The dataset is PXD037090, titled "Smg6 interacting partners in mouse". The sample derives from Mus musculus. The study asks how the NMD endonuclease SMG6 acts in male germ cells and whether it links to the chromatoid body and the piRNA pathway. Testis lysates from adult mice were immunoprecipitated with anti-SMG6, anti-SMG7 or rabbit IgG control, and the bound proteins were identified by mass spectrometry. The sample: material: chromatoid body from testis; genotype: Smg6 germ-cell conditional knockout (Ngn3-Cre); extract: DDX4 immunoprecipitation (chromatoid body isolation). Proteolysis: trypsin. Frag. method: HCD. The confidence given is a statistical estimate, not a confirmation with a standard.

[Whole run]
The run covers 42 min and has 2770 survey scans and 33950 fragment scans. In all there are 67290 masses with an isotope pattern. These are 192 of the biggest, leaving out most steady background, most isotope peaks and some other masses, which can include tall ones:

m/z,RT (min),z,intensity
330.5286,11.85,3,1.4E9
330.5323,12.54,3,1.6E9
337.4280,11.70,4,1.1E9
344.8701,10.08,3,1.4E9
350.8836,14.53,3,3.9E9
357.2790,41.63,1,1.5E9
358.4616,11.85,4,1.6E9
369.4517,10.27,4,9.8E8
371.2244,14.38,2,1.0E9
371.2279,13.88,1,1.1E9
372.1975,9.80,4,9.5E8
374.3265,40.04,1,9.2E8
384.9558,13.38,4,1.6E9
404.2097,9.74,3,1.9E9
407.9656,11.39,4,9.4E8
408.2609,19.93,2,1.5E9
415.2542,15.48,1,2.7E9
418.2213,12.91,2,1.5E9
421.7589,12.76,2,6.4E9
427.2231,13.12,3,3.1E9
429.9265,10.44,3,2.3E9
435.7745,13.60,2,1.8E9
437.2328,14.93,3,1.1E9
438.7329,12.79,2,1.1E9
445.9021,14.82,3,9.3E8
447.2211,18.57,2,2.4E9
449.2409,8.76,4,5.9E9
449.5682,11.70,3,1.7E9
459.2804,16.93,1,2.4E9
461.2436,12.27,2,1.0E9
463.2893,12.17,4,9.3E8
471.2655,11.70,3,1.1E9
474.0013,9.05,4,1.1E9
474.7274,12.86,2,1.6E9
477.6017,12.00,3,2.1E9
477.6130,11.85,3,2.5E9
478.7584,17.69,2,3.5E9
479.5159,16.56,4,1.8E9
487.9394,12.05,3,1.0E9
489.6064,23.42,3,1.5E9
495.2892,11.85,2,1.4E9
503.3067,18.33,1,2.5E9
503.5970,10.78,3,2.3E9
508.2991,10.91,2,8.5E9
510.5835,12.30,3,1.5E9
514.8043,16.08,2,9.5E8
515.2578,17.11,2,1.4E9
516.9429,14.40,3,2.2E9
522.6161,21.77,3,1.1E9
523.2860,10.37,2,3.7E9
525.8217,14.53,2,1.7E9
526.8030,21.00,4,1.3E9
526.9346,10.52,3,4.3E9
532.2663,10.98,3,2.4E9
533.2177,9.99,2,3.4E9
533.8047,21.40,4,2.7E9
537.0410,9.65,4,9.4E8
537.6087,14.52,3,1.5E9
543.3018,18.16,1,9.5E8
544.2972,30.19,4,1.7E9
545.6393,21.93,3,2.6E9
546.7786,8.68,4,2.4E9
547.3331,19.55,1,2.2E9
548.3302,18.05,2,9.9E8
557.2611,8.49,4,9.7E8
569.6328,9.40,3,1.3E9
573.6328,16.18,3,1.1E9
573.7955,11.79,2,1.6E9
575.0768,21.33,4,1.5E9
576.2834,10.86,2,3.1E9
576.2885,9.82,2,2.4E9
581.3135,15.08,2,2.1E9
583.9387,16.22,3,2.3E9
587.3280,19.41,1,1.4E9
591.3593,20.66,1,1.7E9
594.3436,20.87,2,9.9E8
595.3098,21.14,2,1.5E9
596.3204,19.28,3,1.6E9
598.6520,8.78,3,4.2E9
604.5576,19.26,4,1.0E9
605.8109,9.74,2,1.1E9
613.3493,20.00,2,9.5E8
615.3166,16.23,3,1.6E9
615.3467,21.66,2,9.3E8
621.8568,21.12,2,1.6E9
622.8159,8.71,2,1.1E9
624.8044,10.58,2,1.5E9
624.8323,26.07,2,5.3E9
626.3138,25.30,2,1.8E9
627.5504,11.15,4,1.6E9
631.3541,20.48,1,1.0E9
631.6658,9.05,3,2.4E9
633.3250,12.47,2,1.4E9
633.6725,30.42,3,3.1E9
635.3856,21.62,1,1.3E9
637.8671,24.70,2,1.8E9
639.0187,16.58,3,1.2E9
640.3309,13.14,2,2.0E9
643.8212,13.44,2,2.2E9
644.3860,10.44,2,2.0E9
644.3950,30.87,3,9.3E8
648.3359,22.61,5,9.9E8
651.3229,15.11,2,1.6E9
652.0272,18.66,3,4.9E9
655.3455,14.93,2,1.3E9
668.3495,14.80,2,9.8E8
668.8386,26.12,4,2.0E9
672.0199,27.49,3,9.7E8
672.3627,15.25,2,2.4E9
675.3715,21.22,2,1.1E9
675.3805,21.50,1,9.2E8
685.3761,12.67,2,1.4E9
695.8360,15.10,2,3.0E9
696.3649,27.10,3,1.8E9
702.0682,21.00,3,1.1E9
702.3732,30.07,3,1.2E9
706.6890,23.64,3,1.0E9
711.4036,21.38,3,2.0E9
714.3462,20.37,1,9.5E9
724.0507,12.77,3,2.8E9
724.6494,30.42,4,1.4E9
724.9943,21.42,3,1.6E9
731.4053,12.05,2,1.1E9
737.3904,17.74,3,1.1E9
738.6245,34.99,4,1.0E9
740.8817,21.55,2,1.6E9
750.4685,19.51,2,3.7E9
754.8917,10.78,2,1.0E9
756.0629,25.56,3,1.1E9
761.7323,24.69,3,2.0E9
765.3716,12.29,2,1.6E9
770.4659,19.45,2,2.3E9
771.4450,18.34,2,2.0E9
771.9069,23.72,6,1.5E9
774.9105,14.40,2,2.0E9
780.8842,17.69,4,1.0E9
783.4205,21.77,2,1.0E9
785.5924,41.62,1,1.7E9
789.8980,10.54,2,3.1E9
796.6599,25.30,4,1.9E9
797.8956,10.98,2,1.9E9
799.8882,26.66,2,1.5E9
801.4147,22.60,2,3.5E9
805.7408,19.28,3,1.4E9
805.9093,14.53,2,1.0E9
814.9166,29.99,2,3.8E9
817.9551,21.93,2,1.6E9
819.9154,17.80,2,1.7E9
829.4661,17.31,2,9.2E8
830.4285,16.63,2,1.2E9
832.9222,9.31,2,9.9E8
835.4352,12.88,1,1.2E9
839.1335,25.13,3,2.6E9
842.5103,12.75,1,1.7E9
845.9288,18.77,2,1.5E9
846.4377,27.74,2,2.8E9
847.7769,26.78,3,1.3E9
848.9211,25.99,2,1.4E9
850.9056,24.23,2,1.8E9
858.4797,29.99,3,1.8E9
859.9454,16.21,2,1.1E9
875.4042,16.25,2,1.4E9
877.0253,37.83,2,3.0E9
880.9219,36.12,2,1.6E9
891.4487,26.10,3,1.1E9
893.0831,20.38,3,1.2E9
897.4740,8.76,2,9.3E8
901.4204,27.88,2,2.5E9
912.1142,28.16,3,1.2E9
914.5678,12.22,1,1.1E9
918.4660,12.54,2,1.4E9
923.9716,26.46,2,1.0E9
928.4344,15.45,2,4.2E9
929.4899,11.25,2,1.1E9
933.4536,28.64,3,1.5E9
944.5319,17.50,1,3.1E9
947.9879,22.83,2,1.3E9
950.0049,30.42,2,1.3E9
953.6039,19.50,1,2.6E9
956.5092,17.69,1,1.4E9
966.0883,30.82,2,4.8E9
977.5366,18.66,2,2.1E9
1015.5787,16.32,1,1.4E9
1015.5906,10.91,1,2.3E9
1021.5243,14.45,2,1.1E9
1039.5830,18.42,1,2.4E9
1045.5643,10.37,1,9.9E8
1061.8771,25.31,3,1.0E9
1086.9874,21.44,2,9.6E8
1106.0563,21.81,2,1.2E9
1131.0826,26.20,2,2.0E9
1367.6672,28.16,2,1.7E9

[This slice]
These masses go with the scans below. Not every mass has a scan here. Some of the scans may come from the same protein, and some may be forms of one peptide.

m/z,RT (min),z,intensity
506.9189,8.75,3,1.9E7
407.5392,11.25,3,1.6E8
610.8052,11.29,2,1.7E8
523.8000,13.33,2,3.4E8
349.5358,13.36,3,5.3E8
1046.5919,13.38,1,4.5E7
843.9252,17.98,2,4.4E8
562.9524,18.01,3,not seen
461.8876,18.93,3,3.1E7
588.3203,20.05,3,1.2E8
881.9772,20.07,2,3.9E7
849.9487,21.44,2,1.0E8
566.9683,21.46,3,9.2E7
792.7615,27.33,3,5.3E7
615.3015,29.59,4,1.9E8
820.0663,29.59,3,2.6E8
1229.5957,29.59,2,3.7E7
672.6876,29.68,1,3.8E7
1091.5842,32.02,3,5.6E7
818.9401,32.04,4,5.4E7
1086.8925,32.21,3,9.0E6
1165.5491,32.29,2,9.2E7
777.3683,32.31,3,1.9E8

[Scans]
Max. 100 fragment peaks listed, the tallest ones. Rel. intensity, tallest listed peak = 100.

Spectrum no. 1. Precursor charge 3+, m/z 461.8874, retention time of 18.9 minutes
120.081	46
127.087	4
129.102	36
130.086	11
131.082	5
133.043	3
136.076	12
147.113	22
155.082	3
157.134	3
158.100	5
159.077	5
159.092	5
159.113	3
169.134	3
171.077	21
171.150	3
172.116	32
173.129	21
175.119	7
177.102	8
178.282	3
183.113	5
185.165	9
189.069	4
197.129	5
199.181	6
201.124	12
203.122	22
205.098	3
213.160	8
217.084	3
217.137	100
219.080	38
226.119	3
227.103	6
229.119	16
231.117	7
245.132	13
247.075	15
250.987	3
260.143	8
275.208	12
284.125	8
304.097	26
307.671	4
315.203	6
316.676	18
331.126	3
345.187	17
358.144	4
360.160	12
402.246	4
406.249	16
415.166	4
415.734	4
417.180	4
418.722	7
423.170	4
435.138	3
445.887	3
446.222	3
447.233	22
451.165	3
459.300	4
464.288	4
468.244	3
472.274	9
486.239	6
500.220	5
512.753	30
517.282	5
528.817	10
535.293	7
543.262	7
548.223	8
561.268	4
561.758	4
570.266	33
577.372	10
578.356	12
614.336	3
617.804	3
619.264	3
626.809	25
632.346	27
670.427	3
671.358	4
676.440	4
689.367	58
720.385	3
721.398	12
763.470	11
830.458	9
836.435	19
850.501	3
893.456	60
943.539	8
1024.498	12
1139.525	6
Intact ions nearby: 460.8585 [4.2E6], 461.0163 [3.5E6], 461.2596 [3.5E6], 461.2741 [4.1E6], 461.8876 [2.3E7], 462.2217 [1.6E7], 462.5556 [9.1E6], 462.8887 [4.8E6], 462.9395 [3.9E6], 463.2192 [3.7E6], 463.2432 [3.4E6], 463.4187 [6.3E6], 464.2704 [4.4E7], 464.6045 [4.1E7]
Plausible peptides:
#1 MLDMGFGPEMKK (prob. 0.99)
Fragment assignments:
mz,ion
120.08,imm F
127.09,internal-GP-CO
129.10,y1-H2O
130.09,y1-NH3
147.11,y1
155.08,internal-GP
177.10,internal-GF-CO
189.07,internal-MG
201.12,internal-LD-CO
205.10,internal-GF
217.14,a2
219.08,internal-DM-CO
227.10,internal-PE
229.12,internal-LD
245.13,b2
247.08,internal-DM
260.14,internal-MK
275.21,y2
284.13,internal-GPE
304.10,internal-DMG
307.67,y5-H2O^2
316.68,y5^2
345.19,y6^2
358.14,internal-PEM
360.16,b3
406.25,y3
415.17,internal-GPEM
417.18,internal-LDMG
418.72,y7^2
447.23,y8^2
451.17,internal-DMGF
486.24,internal-PEMK
512.75,y9^2
517.28,y4-H2O
535.29,y4
548.22,b5
561.76,y10-NH3^2
570.27,y10^2
614.34,y5-H2O
617.80,y11-H2O^2
626.81,y11^2
632.35,y5
671.36,y6-H2O
689.37,y6
836.44,y7
893.46,y8
1024.50,y9
1139.53,y10
Likely interfering peptide: MVVLLC[Carbamidomethyl]NLKPAK/3 at m/z 462.61, with b2 231.12, y3 315.20, y6 670.43, y7 830.46, y8 943.54

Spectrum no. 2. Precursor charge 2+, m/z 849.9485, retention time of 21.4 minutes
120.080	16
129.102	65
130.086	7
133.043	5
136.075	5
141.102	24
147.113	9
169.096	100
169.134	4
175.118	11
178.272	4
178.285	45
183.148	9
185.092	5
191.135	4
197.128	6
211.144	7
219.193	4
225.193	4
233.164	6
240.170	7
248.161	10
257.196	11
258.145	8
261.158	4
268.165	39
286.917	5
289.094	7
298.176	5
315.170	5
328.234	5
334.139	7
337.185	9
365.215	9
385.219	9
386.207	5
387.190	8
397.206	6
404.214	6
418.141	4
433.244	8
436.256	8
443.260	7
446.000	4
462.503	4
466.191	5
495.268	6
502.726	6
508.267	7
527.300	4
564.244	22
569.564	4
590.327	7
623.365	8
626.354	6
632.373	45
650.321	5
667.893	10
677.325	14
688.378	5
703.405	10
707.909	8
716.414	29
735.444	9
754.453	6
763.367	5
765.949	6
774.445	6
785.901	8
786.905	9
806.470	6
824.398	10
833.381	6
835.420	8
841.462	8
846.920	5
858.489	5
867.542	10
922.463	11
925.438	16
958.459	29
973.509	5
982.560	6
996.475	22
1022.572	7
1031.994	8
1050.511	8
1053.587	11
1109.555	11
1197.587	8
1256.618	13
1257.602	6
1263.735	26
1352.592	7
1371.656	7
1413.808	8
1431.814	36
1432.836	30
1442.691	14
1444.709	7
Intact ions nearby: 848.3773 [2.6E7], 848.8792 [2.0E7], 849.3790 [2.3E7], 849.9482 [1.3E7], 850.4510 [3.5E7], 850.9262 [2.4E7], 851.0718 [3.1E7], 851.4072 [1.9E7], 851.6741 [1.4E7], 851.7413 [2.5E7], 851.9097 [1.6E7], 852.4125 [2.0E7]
Plausible peptides:
#1 KKADFIATFLC[Carbamidomethyl]QEK (prob. 0.99)
Fragment assignments:
mz,ion
120.08,imm F
129.10,y1-H2O
130.09,y1-NH3
133.04,imm C(cam)
147.11,y1
240.17,b2-NH3
257.20,b2
258.15,y2-H2O
328.23,b3
334.14,internal-ADF
386.21,y3-H2O
387.19,y3-NH3
404.21,y3
418.14,internal-C[Carbamidomethyl]QE
433.24,internal-FIAT
443.26,b4
564.24,y4
590.33,b5
677.33,y5
703.41,b6
774.45,b7
785.90,y13^2
824.40,y6
925.44,y7
996.48,y8
1022.57,b9
1109.56,y9
1256.62,y10
1371.66,y11
1442.69,y12

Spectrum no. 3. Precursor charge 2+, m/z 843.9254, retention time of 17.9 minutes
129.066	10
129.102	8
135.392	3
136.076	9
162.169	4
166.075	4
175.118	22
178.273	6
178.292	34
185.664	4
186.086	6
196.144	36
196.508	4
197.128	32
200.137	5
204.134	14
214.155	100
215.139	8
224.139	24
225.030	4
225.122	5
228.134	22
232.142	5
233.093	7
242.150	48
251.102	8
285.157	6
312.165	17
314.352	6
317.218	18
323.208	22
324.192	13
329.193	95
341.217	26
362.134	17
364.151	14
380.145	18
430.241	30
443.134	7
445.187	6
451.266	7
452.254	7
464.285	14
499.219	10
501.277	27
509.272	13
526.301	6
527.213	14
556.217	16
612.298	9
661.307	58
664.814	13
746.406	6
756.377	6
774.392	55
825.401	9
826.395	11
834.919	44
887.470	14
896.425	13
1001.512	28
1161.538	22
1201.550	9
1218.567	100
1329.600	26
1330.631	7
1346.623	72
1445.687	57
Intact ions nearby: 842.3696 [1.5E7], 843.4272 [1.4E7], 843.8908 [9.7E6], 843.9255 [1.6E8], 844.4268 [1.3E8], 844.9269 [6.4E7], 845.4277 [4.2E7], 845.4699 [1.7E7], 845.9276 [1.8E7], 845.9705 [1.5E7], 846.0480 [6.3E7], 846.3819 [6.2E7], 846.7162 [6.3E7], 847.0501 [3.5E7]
Plausible peptides:
#1 QIVQGC[Carbamidomethyl]NILC[Carbamidomethyl]ATPGR (prob. 0.99)
Fragment assignments:
mz,ion
175.12,y1
186.09,internal-QG
200.14,internal-VQ-CO
214.16,a2
224.14,b2-H2O
225.12,b2-NH3
228.13,internal-VQ
232.14,y2
242.15,b2
285.16,internal-VQG
312.17,y3-NH3
323.21,b3-H2O
324.19,b3-NH3
329.19,y3
341.22,b3
430.24,y4
445.19,internal-VQGC[Carbamidomethyl]
451.27,b4-H2O
452.25,b4-NH3
501.28,y5
509.27,b5-NH3
526.30,b5
661.31,y6
664.81,y12-H2O^2
756.38,y7-H2O
774.39,y7
834.92,p-H2O^2
887.47,y8
896.43,b8-NH3
1001.51,y9
1161.54,y10
1201.55,y11-NH3
1218.57,y11
1329.60,y12-NH3
1346.62,y12
1445.69,y13

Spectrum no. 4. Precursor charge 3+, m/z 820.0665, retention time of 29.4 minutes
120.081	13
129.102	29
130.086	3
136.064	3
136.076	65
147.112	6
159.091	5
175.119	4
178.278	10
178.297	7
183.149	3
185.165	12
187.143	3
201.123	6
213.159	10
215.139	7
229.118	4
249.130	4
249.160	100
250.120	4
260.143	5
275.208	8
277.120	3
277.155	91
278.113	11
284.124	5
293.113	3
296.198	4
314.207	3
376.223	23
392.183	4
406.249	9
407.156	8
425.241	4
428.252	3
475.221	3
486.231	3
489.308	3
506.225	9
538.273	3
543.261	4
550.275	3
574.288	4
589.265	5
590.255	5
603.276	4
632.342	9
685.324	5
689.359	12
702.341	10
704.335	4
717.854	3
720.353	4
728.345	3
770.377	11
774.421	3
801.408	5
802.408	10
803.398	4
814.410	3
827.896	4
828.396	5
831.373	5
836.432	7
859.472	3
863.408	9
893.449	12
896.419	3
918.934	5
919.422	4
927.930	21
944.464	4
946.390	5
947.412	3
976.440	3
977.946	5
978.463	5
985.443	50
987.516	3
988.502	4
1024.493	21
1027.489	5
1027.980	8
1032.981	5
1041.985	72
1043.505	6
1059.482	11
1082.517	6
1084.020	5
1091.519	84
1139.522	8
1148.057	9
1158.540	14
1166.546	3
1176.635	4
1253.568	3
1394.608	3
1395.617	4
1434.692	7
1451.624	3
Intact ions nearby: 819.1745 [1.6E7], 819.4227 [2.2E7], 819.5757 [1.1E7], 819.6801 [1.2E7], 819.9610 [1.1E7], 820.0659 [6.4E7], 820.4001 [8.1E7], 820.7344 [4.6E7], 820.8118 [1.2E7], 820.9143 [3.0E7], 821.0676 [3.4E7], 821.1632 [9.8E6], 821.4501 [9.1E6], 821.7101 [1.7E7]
Relative to scan 1, this peptide measures about 1074.54 Da heavier. Shared peaks include scan 1's y2, y3, y5, y6, y7, y8, y9 and y10. Shifted by that mass: scan 1's b3 to 1434.69 (b12 here).
Plausible peptides:
#1 YLVLDEADRMLDMGFGPEMKK (prob. 0.99)
Fragment assignments:
mz,ion
120.08,imm F
129.10,y1-H2O
130.09,y1-NH3
136.08,imm Y
147.11,y1
185.17,internal-LV-CO
201.12,internal-LD-CO
213.16,internal-LV
229.12,internal-LD
249.16,a2
260.14,internal-MK
275.21,y2
277.16,b2
284.12,internal-GPE
376.22,b3
406.25,y3
489.31,b4
538.27,b9^2
632.34,y5
689.36,y6
717.85,b12^2
770.38,y13^2
827.90,y14^2
828.40,y14^2 iso1
836.43,y7
863.41,y15^2
893.45,y8
919.42,y16-NH3^2
927.93,y16^2
976.44,y17-H2O^2
985.44,y17^2
1024.49,y9
1032.98,y18-H2O^2
1041.99,y18^2
1082.52,y19-H2O^2
1091.52,y19^2
1139.52,y10
1148.06,y20^2
1434.69,b12

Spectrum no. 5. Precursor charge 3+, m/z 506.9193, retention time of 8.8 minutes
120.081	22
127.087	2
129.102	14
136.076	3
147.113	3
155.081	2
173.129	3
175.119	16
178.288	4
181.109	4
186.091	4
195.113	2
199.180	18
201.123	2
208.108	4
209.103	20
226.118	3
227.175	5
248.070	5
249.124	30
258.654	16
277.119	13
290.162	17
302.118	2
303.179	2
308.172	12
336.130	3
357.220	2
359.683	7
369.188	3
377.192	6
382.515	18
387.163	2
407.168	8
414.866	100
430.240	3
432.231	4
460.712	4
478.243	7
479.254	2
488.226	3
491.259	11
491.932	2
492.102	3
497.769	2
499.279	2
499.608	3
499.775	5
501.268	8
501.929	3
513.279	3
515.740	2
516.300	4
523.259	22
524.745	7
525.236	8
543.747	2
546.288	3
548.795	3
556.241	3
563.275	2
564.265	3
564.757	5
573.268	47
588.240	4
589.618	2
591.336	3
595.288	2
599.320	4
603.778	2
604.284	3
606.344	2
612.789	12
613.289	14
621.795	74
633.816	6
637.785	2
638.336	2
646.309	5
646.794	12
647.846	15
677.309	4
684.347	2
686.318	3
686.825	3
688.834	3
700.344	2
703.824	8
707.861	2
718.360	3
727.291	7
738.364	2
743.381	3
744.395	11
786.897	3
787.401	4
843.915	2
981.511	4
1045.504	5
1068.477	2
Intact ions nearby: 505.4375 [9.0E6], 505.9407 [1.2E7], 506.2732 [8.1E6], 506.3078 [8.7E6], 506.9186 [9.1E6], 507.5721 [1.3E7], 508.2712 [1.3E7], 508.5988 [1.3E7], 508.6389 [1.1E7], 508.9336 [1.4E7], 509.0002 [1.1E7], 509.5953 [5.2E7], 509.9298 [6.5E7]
Plausible peptides:
#1 LISC[Carbamidomethyl]PGM[Oxidation]PSKEQR (prob. 0.85)
#2 anything else (prob. 0.15)
Fragment assignments:
mz,ion
175.12,y1
199.18,a2
227.18,b2
303.18,y2
491.26,y9-CH4SO^2
523.26,y9^2
637.79,y11-H2O^2
646.79,y11^2
744.40,y6
981.51,y9-CH4SO
1045.50,y9

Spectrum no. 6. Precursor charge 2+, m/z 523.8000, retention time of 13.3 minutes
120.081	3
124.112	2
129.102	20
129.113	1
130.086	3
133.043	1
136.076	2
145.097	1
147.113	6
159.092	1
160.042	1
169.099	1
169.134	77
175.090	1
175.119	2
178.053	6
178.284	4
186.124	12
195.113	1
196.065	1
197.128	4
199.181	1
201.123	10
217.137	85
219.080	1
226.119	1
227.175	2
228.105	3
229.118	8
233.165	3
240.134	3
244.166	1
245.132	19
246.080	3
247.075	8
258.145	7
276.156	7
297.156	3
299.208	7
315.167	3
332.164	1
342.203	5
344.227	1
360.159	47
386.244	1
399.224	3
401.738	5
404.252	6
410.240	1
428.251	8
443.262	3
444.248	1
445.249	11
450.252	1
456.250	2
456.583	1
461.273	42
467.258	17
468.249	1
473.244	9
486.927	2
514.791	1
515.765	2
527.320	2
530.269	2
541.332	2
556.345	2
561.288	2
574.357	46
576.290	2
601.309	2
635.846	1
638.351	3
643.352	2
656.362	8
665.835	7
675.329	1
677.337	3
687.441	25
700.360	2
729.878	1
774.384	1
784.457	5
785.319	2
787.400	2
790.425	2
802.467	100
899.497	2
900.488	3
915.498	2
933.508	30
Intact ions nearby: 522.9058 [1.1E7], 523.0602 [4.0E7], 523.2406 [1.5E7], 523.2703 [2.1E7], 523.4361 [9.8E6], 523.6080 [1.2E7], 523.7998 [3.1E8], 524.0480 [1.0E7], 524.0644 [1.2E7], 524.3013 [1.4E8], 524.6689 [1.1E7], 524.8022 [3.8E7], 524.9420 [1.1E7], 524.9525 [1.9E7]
Plausible peptides:
#1 LMDIIGKEK (prob. 0.99)
Fragment assignments:
mz,ion
129.10,y1-H2O
130.09,y1-NH3
147.11,y1
186.12,internal-GK
199.18,internal-II-CO
201.12,internal-DI-CO
217.14,a2
219.08,internal-MD-CO
227.18,internal-II
229.12,internal-DI
245.13,b2
247.08,internal-MD
258.15,y2-H2O
276.16,y2
297.16,internal-GKE-H2O
299.21,internal-IGK
315.17,internal-GKE
332.16,a3
342.20,internal-DII
344.23,y6^2
360.16,b3
386.24,y3-H2O
399.22,internal-DIIG
401.74,y7^2
404.25,y3
428.25,internal-IGKE
443.26,y4-H2O
444.25,y4-NH3
445.25,a4
461.27,y4
467.26,y8^2
473.24,b4
514.79,p-H2O^2
556.35,y5-H2O
574.36,y5
643.35,b6
687.44,y6
784.46,y7-H2O
802.47,y7
900.49,b8
915.50,y8-H2O
933.51,y8

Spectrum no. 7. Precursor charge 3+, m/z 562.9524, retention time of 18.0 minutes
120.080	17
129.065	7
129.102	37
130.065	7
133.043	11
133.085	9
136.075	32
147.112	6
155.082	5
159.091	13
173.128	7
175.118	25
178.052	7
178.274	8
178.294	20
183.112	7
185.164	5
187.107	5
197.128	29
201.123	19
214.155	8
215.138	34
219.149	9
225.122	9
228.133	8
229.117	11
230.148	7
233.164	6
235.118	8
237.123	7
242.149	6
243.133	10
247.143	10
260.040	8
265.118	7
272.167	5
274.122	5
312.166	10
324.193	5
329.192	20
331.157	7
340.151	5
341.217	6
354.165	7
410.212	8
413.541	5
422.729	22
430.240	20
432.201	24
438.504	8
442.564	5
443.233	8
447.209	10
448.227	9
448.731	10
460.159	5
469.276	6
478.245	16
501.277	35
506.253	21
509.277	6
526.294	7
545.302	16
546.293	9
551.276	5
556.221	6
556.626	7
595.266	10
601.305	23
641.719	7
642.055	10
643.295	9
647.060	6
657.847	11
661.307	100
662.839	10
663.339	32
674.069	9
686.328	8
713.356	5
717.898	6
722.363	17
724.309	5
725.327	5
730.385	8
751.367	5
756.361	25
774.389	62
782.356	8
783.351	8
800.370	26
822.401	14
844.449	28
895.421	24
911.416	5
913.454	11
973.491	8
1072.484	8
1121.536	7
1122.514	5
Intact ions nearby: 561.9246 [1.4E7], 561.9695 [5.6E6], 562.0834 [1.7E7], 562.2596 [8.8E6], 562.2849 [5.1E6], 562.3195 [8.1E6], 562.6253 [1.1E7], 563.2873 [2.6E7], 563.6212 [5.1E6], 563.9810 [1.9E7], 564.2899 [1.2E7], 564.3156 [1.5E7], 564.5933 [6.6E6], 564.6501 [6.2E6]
Same neutral mass as scan 3, in a different charge state and at about the same time. Shared peaks include that scan's b3, b5, y1, y3, y4, y5, y6 and y7.
Plausible peptides:
#1 QIVQGC[Carbamidomethyl]NILC[Carbamidomethyl]ATPGR (prob. 0.99)
Fragment assignments:
mz,ion
133.04,imm C(cam)
175.12,y1
214.16,a2
225.12,b2-NH3
242.15,b2
312.17,y3-NH3
324.19,b3-NH3
329.19,y3
331.16,y6^2
341.22,b3
430.24,y4
460.16,internal-QGC[Carbamidomethyl]N
469.28,b4
501.28,y5
526.29,b5
643.30,y6-H2O
661.31,y6
686.33,b6
774.39,y7
782.36,b7-H2O
800.37,b7
913.45,b8

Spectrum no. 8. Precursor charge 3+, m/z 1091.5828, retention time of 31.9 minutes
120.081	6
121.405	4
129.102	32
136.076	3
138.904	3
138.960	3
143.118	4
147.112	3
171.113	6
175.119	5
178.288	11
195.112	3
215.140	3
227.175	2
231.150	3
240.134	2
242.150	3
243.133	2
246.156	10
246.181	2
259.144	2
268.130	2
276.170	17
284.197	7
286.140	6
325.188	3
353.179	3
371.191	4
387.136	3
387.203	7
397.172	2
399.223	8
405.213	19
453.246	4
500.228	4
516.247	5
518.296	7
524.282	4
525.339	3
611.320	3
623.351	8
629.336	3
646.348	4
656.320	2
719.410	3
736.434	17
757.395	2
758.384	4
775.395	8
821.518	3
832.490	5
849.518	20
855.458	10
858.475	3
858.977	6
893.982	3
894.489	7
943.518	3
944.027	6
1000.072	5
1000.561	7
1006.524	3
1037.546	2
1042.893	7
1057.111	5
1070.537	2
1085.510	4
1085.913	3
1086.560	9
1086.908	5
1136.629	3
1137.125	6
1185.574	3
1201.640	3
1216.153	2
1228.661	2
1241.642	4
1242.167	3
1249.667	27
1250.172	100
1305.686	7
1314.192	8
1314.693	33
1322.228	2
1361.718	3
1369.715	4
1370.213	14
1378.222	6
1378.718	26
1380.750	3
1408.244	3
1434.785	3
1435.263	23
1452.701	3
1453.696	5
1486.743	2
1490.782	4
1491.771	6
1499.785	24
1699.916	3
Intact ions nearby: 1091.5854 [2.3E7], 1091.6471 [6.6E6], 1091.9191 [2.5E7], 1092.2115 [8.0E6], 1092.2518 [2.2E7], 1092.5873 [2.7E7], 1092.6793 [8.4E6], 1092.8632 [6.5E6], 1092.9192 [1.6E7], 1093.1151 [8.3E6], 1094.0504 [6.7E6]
Plausible peptides:
#1 FKELQEPEC[Carbamidomethyl]IIVAPTRELINQIYLEAR (prob. 0.99)
Fragment assignments:
mz,ion
120.08,imm F
136.08,imm Y
175.12,y1
246.16,y2
259.14,b2-NH3
276.17,b2
284.20,internal-IVA
353.18,internal-ELQ-H2O
371.19,internal-ELQ
387.20,b3-H2O
405.21,b3
516.25,internal-EC[Carbamidomethyl]II
518.30,b4
629.34,b5-NH3
646.35,b5
757.40,b6-H2O
758.38,b6-NH3
775.40,b6
858.48,y14^2
893.98,y15^2
943.52,y16^2
944.03,y16^2 iso1
1000.07,y17^2
1006.52,y8
1085.91,p-NH3^3
1136.63,y19^2
1137.13,y19^2 iso1
1249.67,y21^2
1305.69,y22-NH3^2
1314.19,y22^2
1361.72,y11
1369.72,y23-NH3^2
1378.22,y23^2
1434.79,y24^2
1486.74,b12
1490.78,y25-NH3^2

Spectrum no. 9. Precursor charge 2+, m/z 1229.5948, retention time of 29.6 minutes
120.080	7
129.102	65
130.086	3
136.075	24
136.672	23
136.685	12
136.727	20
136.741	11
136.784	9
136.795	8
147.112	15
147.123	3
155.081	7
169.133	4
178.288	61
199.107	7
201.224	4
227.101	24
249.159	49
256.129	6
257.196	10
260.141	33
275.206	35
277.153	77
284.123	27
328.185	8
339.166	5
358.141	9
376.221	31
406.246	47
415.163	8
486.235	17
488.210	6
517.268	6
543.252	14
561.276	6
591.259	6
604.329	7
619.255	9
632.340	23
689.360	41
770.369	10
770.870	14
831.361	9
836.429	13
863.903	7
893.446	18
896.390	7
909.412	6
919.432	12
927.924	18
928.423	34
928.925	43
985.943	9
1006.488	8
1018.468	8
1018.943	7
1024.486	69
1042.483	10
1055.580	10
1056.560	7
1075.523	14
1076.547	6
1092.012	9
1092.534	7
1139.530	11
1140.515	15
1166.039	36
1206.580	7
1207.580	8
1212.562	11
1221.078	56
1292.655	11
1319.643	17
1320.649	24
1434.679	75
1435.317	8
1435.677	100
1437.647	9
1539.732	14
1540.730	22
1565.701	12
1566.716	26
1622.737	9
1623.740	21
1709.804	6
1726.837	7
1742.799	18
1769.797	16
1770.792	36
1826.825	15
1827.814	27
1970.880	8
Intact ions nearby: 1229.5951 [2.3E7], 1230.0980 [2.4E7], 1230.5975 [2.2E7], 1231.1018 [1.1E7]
Same neutral mass as scan 4, in a different charge state and at about the same time. Recurring here: that scan's y5, y6, y7, y8, y9, y10, y13^2 and y16^2.
Plausible peptides:
#1 YLVLDEADRMLDMGFGPEMKK (prob. 0.99)
Fragment assignments:
mz,ion
120.08,imm F
129.10,y1-H2O
130.09,y1-NH3
136.08,imm Y
147.11,y1
155.08,internal-GP
199.11,internal-PE-CO
227.10,internal-PE
249.16,a2
257.20,y2-H2O
260.14,internal-MK
275.21,y2
277.15,b2
284.12,internal-GPE
328.19,internal-VLD
358.14,internal-PEM
376.22,b3
406.25,y3
415.16,internal-GPEM
486.24,internal-PEMK
517.27,y4-H2O
604.33,b5
632.34,y5
689.36,y6
770.37,y13^2
770.87,y13^2 iso1
836.43,y7
893.45,y8
919.43,b8
927.92,y16^2
928.42,y16^2 iso1
928.93,y16^2 iso2
1006.49,y9-H2O
1018.47,b18-NH3^2
1024.49,y9
1075.52,b9
1139.53,y10
1206.58,b10
1207.58,b10 iso1
1221.08,p-NH3^2
1319.64,b11
1320.65,b11 iso1
1434.68,b12
1435.68,b12 iso1
1539.73,y13
1540.73,y13 iso1
1565.70,b13
1622.74,b14
1769.80,b15
1826.83,b16
1827.81,b16 iso1

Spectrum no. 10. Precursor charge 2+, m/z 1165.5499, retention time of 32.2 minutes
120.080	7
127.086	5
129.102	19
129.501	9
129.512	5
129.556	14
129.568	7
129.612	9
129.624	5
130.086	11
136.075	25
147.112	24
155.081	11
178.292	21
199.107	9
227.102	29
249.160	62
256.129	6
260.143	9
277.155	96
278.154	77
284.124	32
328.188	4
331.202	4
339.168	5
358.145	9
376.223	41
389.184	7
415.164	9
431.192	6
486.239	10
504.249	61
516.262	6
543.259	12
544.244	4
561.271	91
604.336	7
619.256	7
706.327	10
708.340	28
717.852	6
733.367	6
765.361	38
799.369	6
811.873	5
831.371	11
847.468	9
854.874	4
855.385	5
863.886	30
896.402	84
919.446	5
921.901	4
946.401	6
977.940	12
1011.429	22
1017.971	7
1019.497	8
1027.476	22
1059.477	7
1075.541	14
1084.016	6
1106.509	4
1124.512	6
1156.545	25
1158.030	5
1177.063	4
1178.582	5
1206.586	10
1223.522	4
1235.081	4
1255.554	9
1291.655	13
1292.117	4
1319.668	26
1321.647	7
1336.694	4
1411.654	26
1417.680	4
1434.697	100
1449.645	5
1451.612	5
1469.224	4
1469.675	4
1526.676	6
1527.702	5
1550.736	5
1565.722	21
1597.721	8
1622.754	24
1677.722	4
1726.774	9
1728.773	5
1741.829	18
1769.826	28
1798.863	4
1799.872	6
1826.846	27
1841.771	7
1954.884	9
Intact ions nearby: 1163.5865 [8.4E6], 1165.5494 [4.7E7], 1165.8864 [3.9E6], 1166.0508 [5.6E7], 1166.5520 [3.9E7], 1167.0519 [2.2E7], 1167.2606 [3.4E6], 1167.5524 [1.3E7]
Relative to scan 9, the neutral mass is about 128.09 Da lighter. Shared peaks include that scan's b10, b11, b12, b13, b14, b15, b16 and y1. Shifted by that mass: that scan's y3 to 278.15 (y2 here), y5 to 504.25 (y4 here), y6 to 561.27 (y5 here), y7 to 708.34 (y6 here), y8 to 765.36 (y7 here).
Plausible peptides:
#1 YLVLDEADRMLDMGFGPEMK (prob. 0.99)
Fragment assignments:
mz,ion
120.08,imm F
127.09,internal-GP-CO
129.10,y1-H2O
130.09,y1-NH3
136.08,imm Y
147.11,y1
155.08,internal-GP
199.11,internal-PE-CO
227.10,internal-PE
249.16,a2
260.14,y2-H2O
277.16,b2
278.15,y2
284.12,internal-GPE
328.19,internal-VLD
358.15,internal-PEM
376.22,b3
389.18,y3-H2O
415.16,internal-GPEM
431.19,internal-FGPE
486.24,y4-H2O
504.25,y4
516.26,internal-DRML
543.26,y5-H2O
544.24,y5-NH3
561.27,y5
604.34,b5
706.33,y12^2
708.34,y6
717.85,b12^2
765.36,y7
799.37,y14^2
854.87,y15-H2O^2
863.89,y15^2
896.40,y8
919.45,b8
977.94,y17^2
1011.43,y9
1017.97,b18-H2O^2
1027.48,y18^2
1075.54,b9
1084.02,y19^2
1106.51,y10-H2O
1124.51,y10
1156.55,p-H2O^2
1178.58,a10
1206.59,b10
1255.55,y11
1319.67,b11
1411.65,y12
1417.68,b12-NH3
1434.70,b12
1526.68,y13
1565.72,b13
1597.72,y14
1622.75,b14
1726.77,y15
1741.83,a15
1769.83,b15
1798.86,a16
1799.87,a16 iso1
1826.85,b16
1954.88,y17

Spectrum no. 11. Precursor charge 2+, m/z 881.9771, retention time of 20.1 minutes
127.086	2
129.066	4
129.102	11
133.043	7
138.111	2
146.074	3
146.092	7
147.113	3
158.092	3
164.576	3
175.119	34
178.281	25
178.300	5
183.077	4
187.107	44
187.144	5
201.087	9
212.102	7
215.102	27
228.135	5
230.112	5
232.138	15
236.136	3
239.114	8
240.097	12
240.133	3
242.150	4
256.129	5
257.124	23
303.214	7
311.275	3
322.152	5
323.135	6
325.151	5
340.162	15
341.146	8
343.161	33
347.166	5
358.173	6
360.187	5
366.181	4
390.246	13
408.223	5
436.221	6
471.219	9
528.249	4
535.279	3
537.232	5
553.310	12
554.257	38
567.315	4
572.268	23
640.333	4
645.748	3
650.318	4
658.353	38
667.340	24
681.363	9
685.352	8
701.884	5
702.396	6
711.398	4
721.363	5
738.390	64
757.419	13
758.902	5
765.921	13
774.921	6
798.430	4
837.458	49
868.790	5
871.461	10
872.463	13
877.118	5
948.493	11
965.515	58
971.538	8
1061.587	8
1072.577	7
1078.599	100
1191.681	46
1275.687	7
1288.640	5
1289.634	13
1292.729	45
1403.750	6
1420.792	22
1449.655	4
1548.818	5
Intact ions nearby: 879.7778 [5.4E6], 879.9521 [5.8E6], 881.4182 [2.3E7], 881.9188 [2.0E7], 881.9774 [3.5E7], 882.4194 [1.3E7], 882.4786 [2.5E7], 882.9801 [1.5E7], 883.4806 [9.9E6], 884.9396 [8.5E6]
Plausible peptides:
#1 DVQQTILQVGQYSKR (prob. 0.99)
Fragment assignments:
mz,ion
158.09,y1-NH3
175.12,y1
187.11,a2
212.10,internal-QT-H2O
215.10,b2
228.14,internal-VQ
230.11,internal-QT
242.15,internal-LQ
257.12,internal-QQ
303.21,y2
325.15,b3-H2O
340.16,internal-QQT-H2O
343.16,b3
358.17,internal-QQT
390.25,y3
471.22,b4
553.31,y4
554.26,b5-H2O
572.27,b5
667.34,b6-H2O
681.36,y5
685.35,b6
721.36,y6-NH3
738.39,y6
765.92,y13-H2O^2
774.92,y13^2
798.43,b7
837.46,y7
948.49,y8-NH3
965.52,y8
1078.60,y9
1191.68,y10
1292.73,y11
1403.75,y12-NH3
1420.79,y12
Likely interfering peptide: EALC[Carbamidomethyl]GC[Carbamidomethyl]TVNVPTLDGR/2 at m/z 881.42, with b2 201.09, y2 232.14, y3 347.17, y6 658.35, y7 757.42, y8 871.46

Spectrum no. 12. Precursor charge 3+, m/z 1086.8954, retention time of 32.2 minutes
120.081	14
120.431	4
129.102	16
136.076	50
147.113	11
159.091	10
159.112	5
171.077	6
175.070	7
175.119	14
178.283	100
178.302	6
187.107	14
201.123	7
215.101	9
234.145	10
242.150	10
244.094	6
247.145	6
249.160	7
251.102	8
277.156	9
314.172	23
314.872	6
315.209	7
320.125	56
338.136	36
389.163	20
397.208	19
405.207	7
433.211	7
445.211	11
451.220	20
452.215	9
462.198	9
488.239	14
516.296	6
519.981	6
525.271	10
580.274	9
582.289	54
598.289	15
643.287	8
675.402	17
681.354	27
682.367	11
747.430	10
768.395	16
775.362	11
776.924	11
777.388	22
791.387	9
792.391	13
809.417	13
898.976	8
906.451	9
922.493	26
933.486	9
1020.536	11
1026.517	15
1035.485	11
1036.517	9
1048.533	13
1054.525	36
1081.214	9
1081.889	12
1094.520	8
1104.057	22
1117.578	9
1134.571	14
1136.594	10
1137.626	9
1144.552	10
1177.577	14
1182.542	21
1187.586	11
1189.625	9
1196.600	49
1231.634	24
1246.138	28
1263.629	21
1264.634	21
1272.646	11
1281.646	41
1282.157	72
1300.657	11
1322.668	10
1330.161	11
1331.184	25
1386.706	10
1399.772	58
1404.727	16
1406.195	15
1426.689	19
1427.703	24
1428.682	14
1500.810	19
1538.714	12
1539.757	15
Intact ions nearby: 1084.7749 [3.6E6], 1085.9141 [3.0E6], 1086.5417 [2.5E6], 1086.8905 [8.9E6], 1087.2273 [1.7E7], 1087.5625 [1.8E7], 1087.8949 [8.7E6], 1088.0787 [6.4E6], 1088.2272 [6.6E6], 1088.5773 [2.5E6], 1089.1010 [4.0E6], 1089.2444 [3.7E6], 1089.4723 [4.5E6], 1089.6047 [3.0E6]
Plausible peptides:
#1 SSYLFVAVGQVGGAC[Carbamidomethyl]RDVQQTILQVGQYSK (prob. 0.99)
Fragment assignments:
mz,ion
120.08,imm F
129.10,y1-H2O
136.08,imm Y
147.11,y1
175.07,b2
187.11,internal-DV-CO
215.10,internal-DV
234.15,y2
242.15,internal-LQ
247.15,internal-FV
249.16,internal-YL-CO
251.10,internal-SY
277.16,internal-YL
320.13,b3-H2O
338.14,b3
397.21,y3
405.21,y7^2
433.21,b4-H2O
451.22,b4
525.27,y4
580.27,b5-H2O
582.29,y5
598.29,b5
681.35,y6
768.40,b7
792.39,y7-NH3
809.42,y7
922.49,y8
1054.53,y19^2
1081.21,p-NH3^3
1104.06,y20^2
1134.57,b11-NH3
1187.59,y22-H2O^2
1196.60,y22^2
1246.14,y23^2
1272.65,y24-H2O^2
1281.65,y24^2
1282.16,y24^2 iso1
1322.67,y25-NH3^2
1330.16,b25-H2O^2
1331.18,y25^2
1404.73,y26^2

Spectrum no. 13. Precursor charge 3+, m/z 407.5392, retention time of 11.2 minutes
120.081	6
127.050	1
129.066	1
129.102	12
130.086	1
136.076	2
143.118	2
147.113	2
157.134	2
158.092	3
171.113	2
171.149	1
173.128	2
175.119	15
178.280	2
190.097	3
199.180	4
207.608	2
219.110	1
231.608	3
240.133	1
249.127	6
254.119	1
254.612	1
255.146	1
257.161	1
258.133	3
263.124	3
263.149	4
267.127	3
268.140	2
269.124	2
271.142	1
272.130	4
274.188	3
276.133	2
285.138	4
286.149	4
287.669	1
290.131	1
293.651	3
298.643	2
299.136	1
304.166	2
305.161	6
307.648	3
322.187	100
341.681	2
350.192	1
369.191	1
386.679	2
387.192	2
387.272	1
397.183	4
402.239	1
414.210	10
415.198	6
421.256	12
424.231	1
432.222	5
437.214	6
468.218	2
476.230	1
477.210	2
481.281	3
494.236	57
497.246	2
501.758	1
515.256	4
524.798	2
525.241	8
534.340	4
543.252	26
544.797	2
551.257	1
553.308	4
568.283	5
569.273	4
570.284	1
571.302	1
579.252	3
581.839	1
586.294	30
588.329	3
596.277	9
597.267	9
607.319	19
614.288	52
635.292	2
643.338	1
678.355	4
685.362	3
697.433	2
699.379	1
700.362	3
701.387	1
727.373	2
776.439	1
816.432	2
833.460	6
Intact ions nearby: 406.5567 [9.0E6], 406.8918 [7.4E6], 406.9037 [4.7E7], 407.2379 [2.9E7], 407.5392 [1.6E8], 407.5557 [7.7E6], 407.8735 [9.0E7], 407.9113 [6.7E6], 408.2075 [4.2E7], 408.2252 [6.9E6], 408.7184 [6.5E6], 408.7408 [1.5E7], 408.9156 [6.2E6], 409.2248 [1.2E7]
Plausible peptides:
#1 EREQALGDFR (prob. 0.99)
Fragment assignments:
mz,ion
120.08,imm F
158.09,y1-NH3
175.12,y1
219.11,y3^2
263.12,b4-H2O^2
268.14,b2-H2O
269.12,b2-NH3
272.13,b4^2
286.15,b2
298.64,b5-H2O^2
299.14,b5-NH3^2
304.17,y5^2
305.16,y2-NH3
307.65,b5^2
322.19,y2
397.18,b3-H2O
414.21,internal-REQ
415.20,b3
437.21,y3
476.23,y4-H2O
477.21,y4-NH3
494.24,y4
515.26,a4
525.24,b4-H2O
543.25,b4
586.29,a5
596.28,b5-H2O
597.27,b5-NH3
607.32,y5
614.29,b5
678.36,y6
699.38,a6
727.37,b6
Likely interfering peptide: LGSKGNQIFVR/3 at m/z 406.90, with b2 171.11, y2 274.19, y3 421.26, y4 534.34, b7 685.36, y6 776.44, y7 833.46

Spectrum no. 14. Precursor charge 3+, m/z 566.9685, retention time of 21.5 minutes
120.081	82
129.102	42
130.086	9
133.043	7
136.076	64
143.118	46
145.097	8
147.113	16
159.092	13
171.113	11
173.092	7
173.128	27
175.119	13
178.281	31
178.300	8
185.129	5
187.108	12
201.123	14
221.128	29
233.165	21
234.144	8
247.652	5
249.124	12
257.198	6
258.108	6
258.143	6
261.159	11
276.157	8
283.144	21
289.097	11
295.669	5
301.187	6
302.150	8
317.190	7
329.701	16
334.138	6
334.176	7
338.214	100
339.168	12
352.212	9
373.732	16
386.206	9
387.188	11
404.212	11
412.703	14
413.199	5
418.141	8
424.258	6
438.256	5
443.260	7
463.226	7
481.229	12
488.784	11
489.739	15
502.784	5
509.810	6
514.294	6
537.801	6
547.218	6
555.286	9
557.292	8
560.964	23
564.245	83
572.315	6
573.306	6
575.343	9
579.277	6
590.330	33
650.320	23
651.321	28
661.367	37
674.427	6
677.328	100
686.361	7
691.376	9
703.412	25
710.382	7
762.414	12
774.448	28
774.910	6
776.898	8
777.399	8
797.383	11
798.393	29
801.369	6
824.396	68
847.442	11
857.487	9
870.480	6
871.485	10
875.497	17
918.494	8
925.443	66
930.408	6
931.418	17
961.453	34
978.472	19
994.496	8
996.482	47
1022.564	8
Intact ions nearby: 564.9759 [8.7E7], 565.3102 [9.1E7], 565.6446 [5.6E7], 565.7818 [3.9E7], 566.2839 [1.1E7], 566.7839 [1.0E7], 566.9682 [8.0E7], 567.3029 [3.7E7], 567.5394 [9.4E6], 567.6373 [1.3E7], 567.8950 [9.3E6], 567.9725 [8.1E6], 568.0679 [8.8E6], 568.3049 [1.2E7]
The same neutral mass as scan 2, in a different charge state and at about the same time. The peaks in common include that scan's b9, y1, y3, y4, y5, y6, y7 and y8.
Plausible peptides:
#1 KKADFIATFLC[Carbamidomethyl]QEK (prob. 0.99)
Fragment assignments:
mz,ion
120.08,imm F
129.10,b2^2
130.09,y1-NH3
133.04,imm C(cam)
145.10,internal-AT-CO
147.11,y1
173.09,internal-AT
185.13,internal-IA
221.13,internal-TF-CO
233.17,internal-FI-CO
249.12,internal-TF
257.20,b2
258.11,internal-QE
258.14,y2-H2O
261.16,internal-FI
276.16,y2
289.10,internal-C[Carbamidomethyl]Q
295.67,b5^2
334.14,internal-ADF
339.17,y5^2
352.21,b6^2
386.21,y3-H2O
387.19,y3-NH3
404.21,y3
412.70,y6^2
418.14,internal-C[Carbamidomethyl]QE
438.26,b8^2
443.26,b4
463.23,y7^2
489.74,y8-H2O^2
502.78,b9-H2O^2
547.22,y4-NH3
555.29,y9^2
560.96,p-H2O^3
564.25,y4
572.32,b5-H2O
573.31,b5-NH3
590.33,b5
677.33,y5
703.41,b6
774.45,b7
776.90,b13^2
777.40,b13^2 iso1
824.40,y6
857.49,b8-H2O
875.50,b8
925.44,y7
978.47,y8-H2O
996.48,y8
1022.56,b9

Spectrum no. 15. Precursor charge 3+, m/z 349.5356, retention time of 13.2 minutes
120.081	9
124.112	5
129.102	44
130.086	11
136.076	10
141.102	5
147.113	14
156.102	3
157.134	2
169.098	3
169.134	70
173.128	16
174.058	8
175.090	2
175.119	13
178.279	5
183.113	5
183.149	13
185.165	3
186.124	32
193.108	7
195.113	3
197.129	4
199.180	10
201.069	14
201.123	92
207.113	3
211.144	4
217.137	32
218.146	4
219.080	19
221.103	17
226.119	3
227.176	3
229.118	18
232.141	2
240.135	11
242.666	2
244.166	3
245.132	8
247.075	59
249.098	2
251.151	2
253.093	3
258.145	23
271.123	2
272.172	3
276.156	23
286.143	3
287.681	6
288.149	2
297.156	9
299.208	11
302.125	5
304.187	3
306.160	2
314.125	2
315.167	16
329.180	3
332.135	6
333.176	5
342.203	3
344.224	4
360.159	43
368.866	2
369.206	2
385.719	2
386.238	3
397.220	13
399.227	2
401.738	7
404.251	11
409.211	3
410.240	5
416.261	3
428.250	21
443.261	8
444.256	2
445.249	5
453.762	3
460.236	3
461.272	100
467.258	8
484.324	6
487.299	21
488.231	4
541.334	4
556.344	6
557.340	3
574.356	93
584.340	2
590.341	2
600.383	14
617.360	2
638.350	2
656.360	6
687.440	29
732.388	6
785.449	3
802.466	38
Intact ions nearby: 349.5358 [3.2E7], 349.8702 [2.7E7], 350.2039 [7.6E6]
The same neutral mass as scan 6, at another charge and at about the same time. The peaks in common include scan 6's y3, y4, y5, y6, y6^2, y7, y7^2 and y8^2.
Plausible peptides:
#1 LMDIIGKEK (prob. 0.99)
Fragment assignments:
mz,ion
129.10,y1-H2O
130.09,y1-NH3
147.11,y1
217.14,a2
245.13,b2
258.15,y2-H2O
276.16,y2
287.68,y5^2
297.16,internal-GKE-H2O
299.21,internal-IGK
315.17,internal-GKE
342.20,internal-DII
344.22,y6^2
360.16,b3
386.24,y3-H2O
399.23,internal-DIIG
401.74,y7^2
404.25,y3
428.25,internal-IGKE
443.26,y4-H2O
461.27,y4
467.26,y8^2
556.34,y5-H2O
574.36,y5
687.44,y6
802.47,y7

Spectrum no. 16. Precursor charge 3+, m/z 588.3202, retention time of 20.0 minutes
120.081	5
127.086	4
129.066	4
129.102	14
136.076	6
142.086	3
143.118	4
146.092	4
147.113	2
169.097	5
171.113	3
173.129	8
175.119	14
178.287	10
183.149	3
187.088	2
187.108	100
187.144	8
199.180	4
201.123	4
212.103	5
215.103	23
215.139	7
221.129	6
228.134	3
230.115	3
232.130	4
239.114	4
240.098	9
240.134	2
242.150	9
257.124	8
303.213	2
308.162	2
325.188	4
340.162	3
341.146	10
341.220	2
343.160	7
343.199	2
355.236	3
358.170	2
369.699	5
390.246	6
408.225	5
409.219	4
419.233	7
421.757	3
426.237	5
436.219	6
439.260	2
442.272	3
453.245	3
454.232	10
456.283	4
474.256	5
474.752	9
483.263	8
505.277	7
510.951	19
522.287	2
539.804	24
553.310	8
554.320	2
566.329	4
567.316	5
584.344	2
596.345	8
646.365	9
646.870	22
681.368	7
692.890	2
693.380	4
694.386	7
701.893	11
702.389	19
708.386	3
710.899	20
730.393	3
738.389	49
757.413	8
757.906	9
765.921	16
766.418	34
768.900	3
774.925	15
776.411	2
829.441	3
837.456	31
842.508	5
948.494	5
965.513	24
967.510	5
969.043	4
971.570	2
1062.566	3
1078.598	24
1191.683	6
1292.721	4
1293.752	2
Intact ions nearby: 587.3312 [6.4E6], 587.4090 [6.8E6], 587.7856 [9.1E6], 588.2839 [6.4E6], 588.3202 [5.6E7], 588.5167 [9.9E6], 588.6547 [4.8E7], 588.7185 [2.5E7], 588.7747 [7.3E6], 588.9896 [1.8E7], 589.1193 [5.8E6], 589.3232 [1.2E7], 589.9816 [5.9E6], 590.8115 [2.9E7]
Same neutral mass as scan 11, in a different charge state and at about the same time. The peaks in common include scan 11's y5, y6, y7, y8, y9, y10, y11 and y13^2.
Plausible peptides:
#1 DVQQTILQVGQYSKR (prob. 0.99)
Fragment assignments:
mz,ion
136.08,imm Y
175.12,y1
187.11,a2
187.14,internal-TI-CO
212.10,internal-QT-H2O
215.10,b2
215.14,internal-TI
228.13,internal-VQ
230.12,internal-QT
242.15,internal-LQ
257.12,internal-QQ
303.21,y2
325.19,internal-QTI-H2O
340.16,internal-QQT-H2O
341.22,internal-LQV
343.16,b3
343.20,internal-QTI
355.24,internal-ILQ
358.17,internal-QQT
369.70,y6^2
390.25,y3
419.23,y7^2
456.28,internal-QTIL
474.26,y8-H2O^2
474.75,y8-NH3^2
483.26,y8^2
539.80,y9^2
553.31,y4
596.35,y10^2
646.87,y11^2
681.37,y5
701.89,y12-H2O^2
702.39,y12-NH3^2
710.90,y12^2
738.39,y6
765.92,y13-H2O^2
766.42,y13-NH3^2
774.93,y13^2
837.46,y7
948.49,y8-NH3
965.51,y8
1078.60,y9
1191.68,y10
1292.72,y11

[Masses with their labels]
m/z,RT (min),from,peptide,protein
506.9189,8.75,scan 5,LISC[Carbamidomethyl]PGM[Oxidation]PSKEQR,Ddx4
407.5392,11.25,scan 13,EREQALGDFR,Ddx4
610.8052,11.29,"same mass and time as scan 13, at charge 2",EREQALGDFR,Ddx4
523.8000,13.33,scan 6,LMDIIGKEK,Ddx4
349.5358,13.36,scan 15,LMDIIGKEK,Ddx4
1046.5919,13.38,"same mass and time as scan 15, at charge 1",LMDIIGKEK,Ddx4
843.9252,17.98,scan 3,QIVQGC[Carbamidomethyl]NILC[Carbamidomethyl]ATPGR,Ddx4
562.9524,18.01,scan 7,QIVQGC[Carbamidomethyl]NILC[Carbamidomethyl]ATPGR,Ddx4
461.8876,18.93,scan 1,MLDMGFGPEMKK,Ddx4
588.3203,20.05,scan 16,DVQQTILQVGQYSKR,Ddx4
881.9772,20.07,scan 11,DVQQTILQVGQYSKR,Ddx4
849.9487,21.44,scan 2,KKADFIATFLC[Carbamidomethyl]QEK,Ddx4
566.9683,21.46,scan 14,KKADFIATFLC[Carbamidomethyl]QEK,Ddx4
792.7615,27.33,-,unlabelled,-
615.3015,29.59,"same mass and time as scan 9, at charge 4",YLVLDEADRMLDMGFGPEMKK,Ddx4
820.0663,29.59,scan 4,YLVLDEADRMLDMGFGPEMKK,Ddx4
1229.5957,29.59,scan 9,YLVLDEADRMLDMGFGPEMKK,Ddx4
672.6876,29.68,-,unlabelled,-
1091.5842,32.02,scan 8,FKELQEPEC[Carbamidomethyl]IIVAPTRELINQIYLEAR,Ddx4
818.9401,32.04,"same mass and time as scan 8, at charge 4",FKELQEPEC[Carbamidomethyl]IIVAPTRELINQIYLEAR,Ddx4
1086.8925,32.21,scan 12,SSYLFVAVGQVGGAC[Carbamidomethyl]RDVQQTILQVGQYSK,Ddx4
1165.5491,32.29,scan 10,YLVLDEADRMLDMGFGPEMK,Ddx4
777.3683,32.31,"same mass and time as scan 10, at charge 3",YLVLDEADRMLDMGFGPEMK,Ddx4

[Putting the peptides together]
- Scans 1, 2, 3, 4, 5, 6, 7, 8, 9, 10, 11, 12, 13, 14, 15 and 16: 11 peptides of ATP-dependent RNA helicase DDX4 (Ddx4, Q61496). These scans cover residues 333-359, 384-407, 415-448, 471-501, 524-537 and 551-560 of its 702 residues.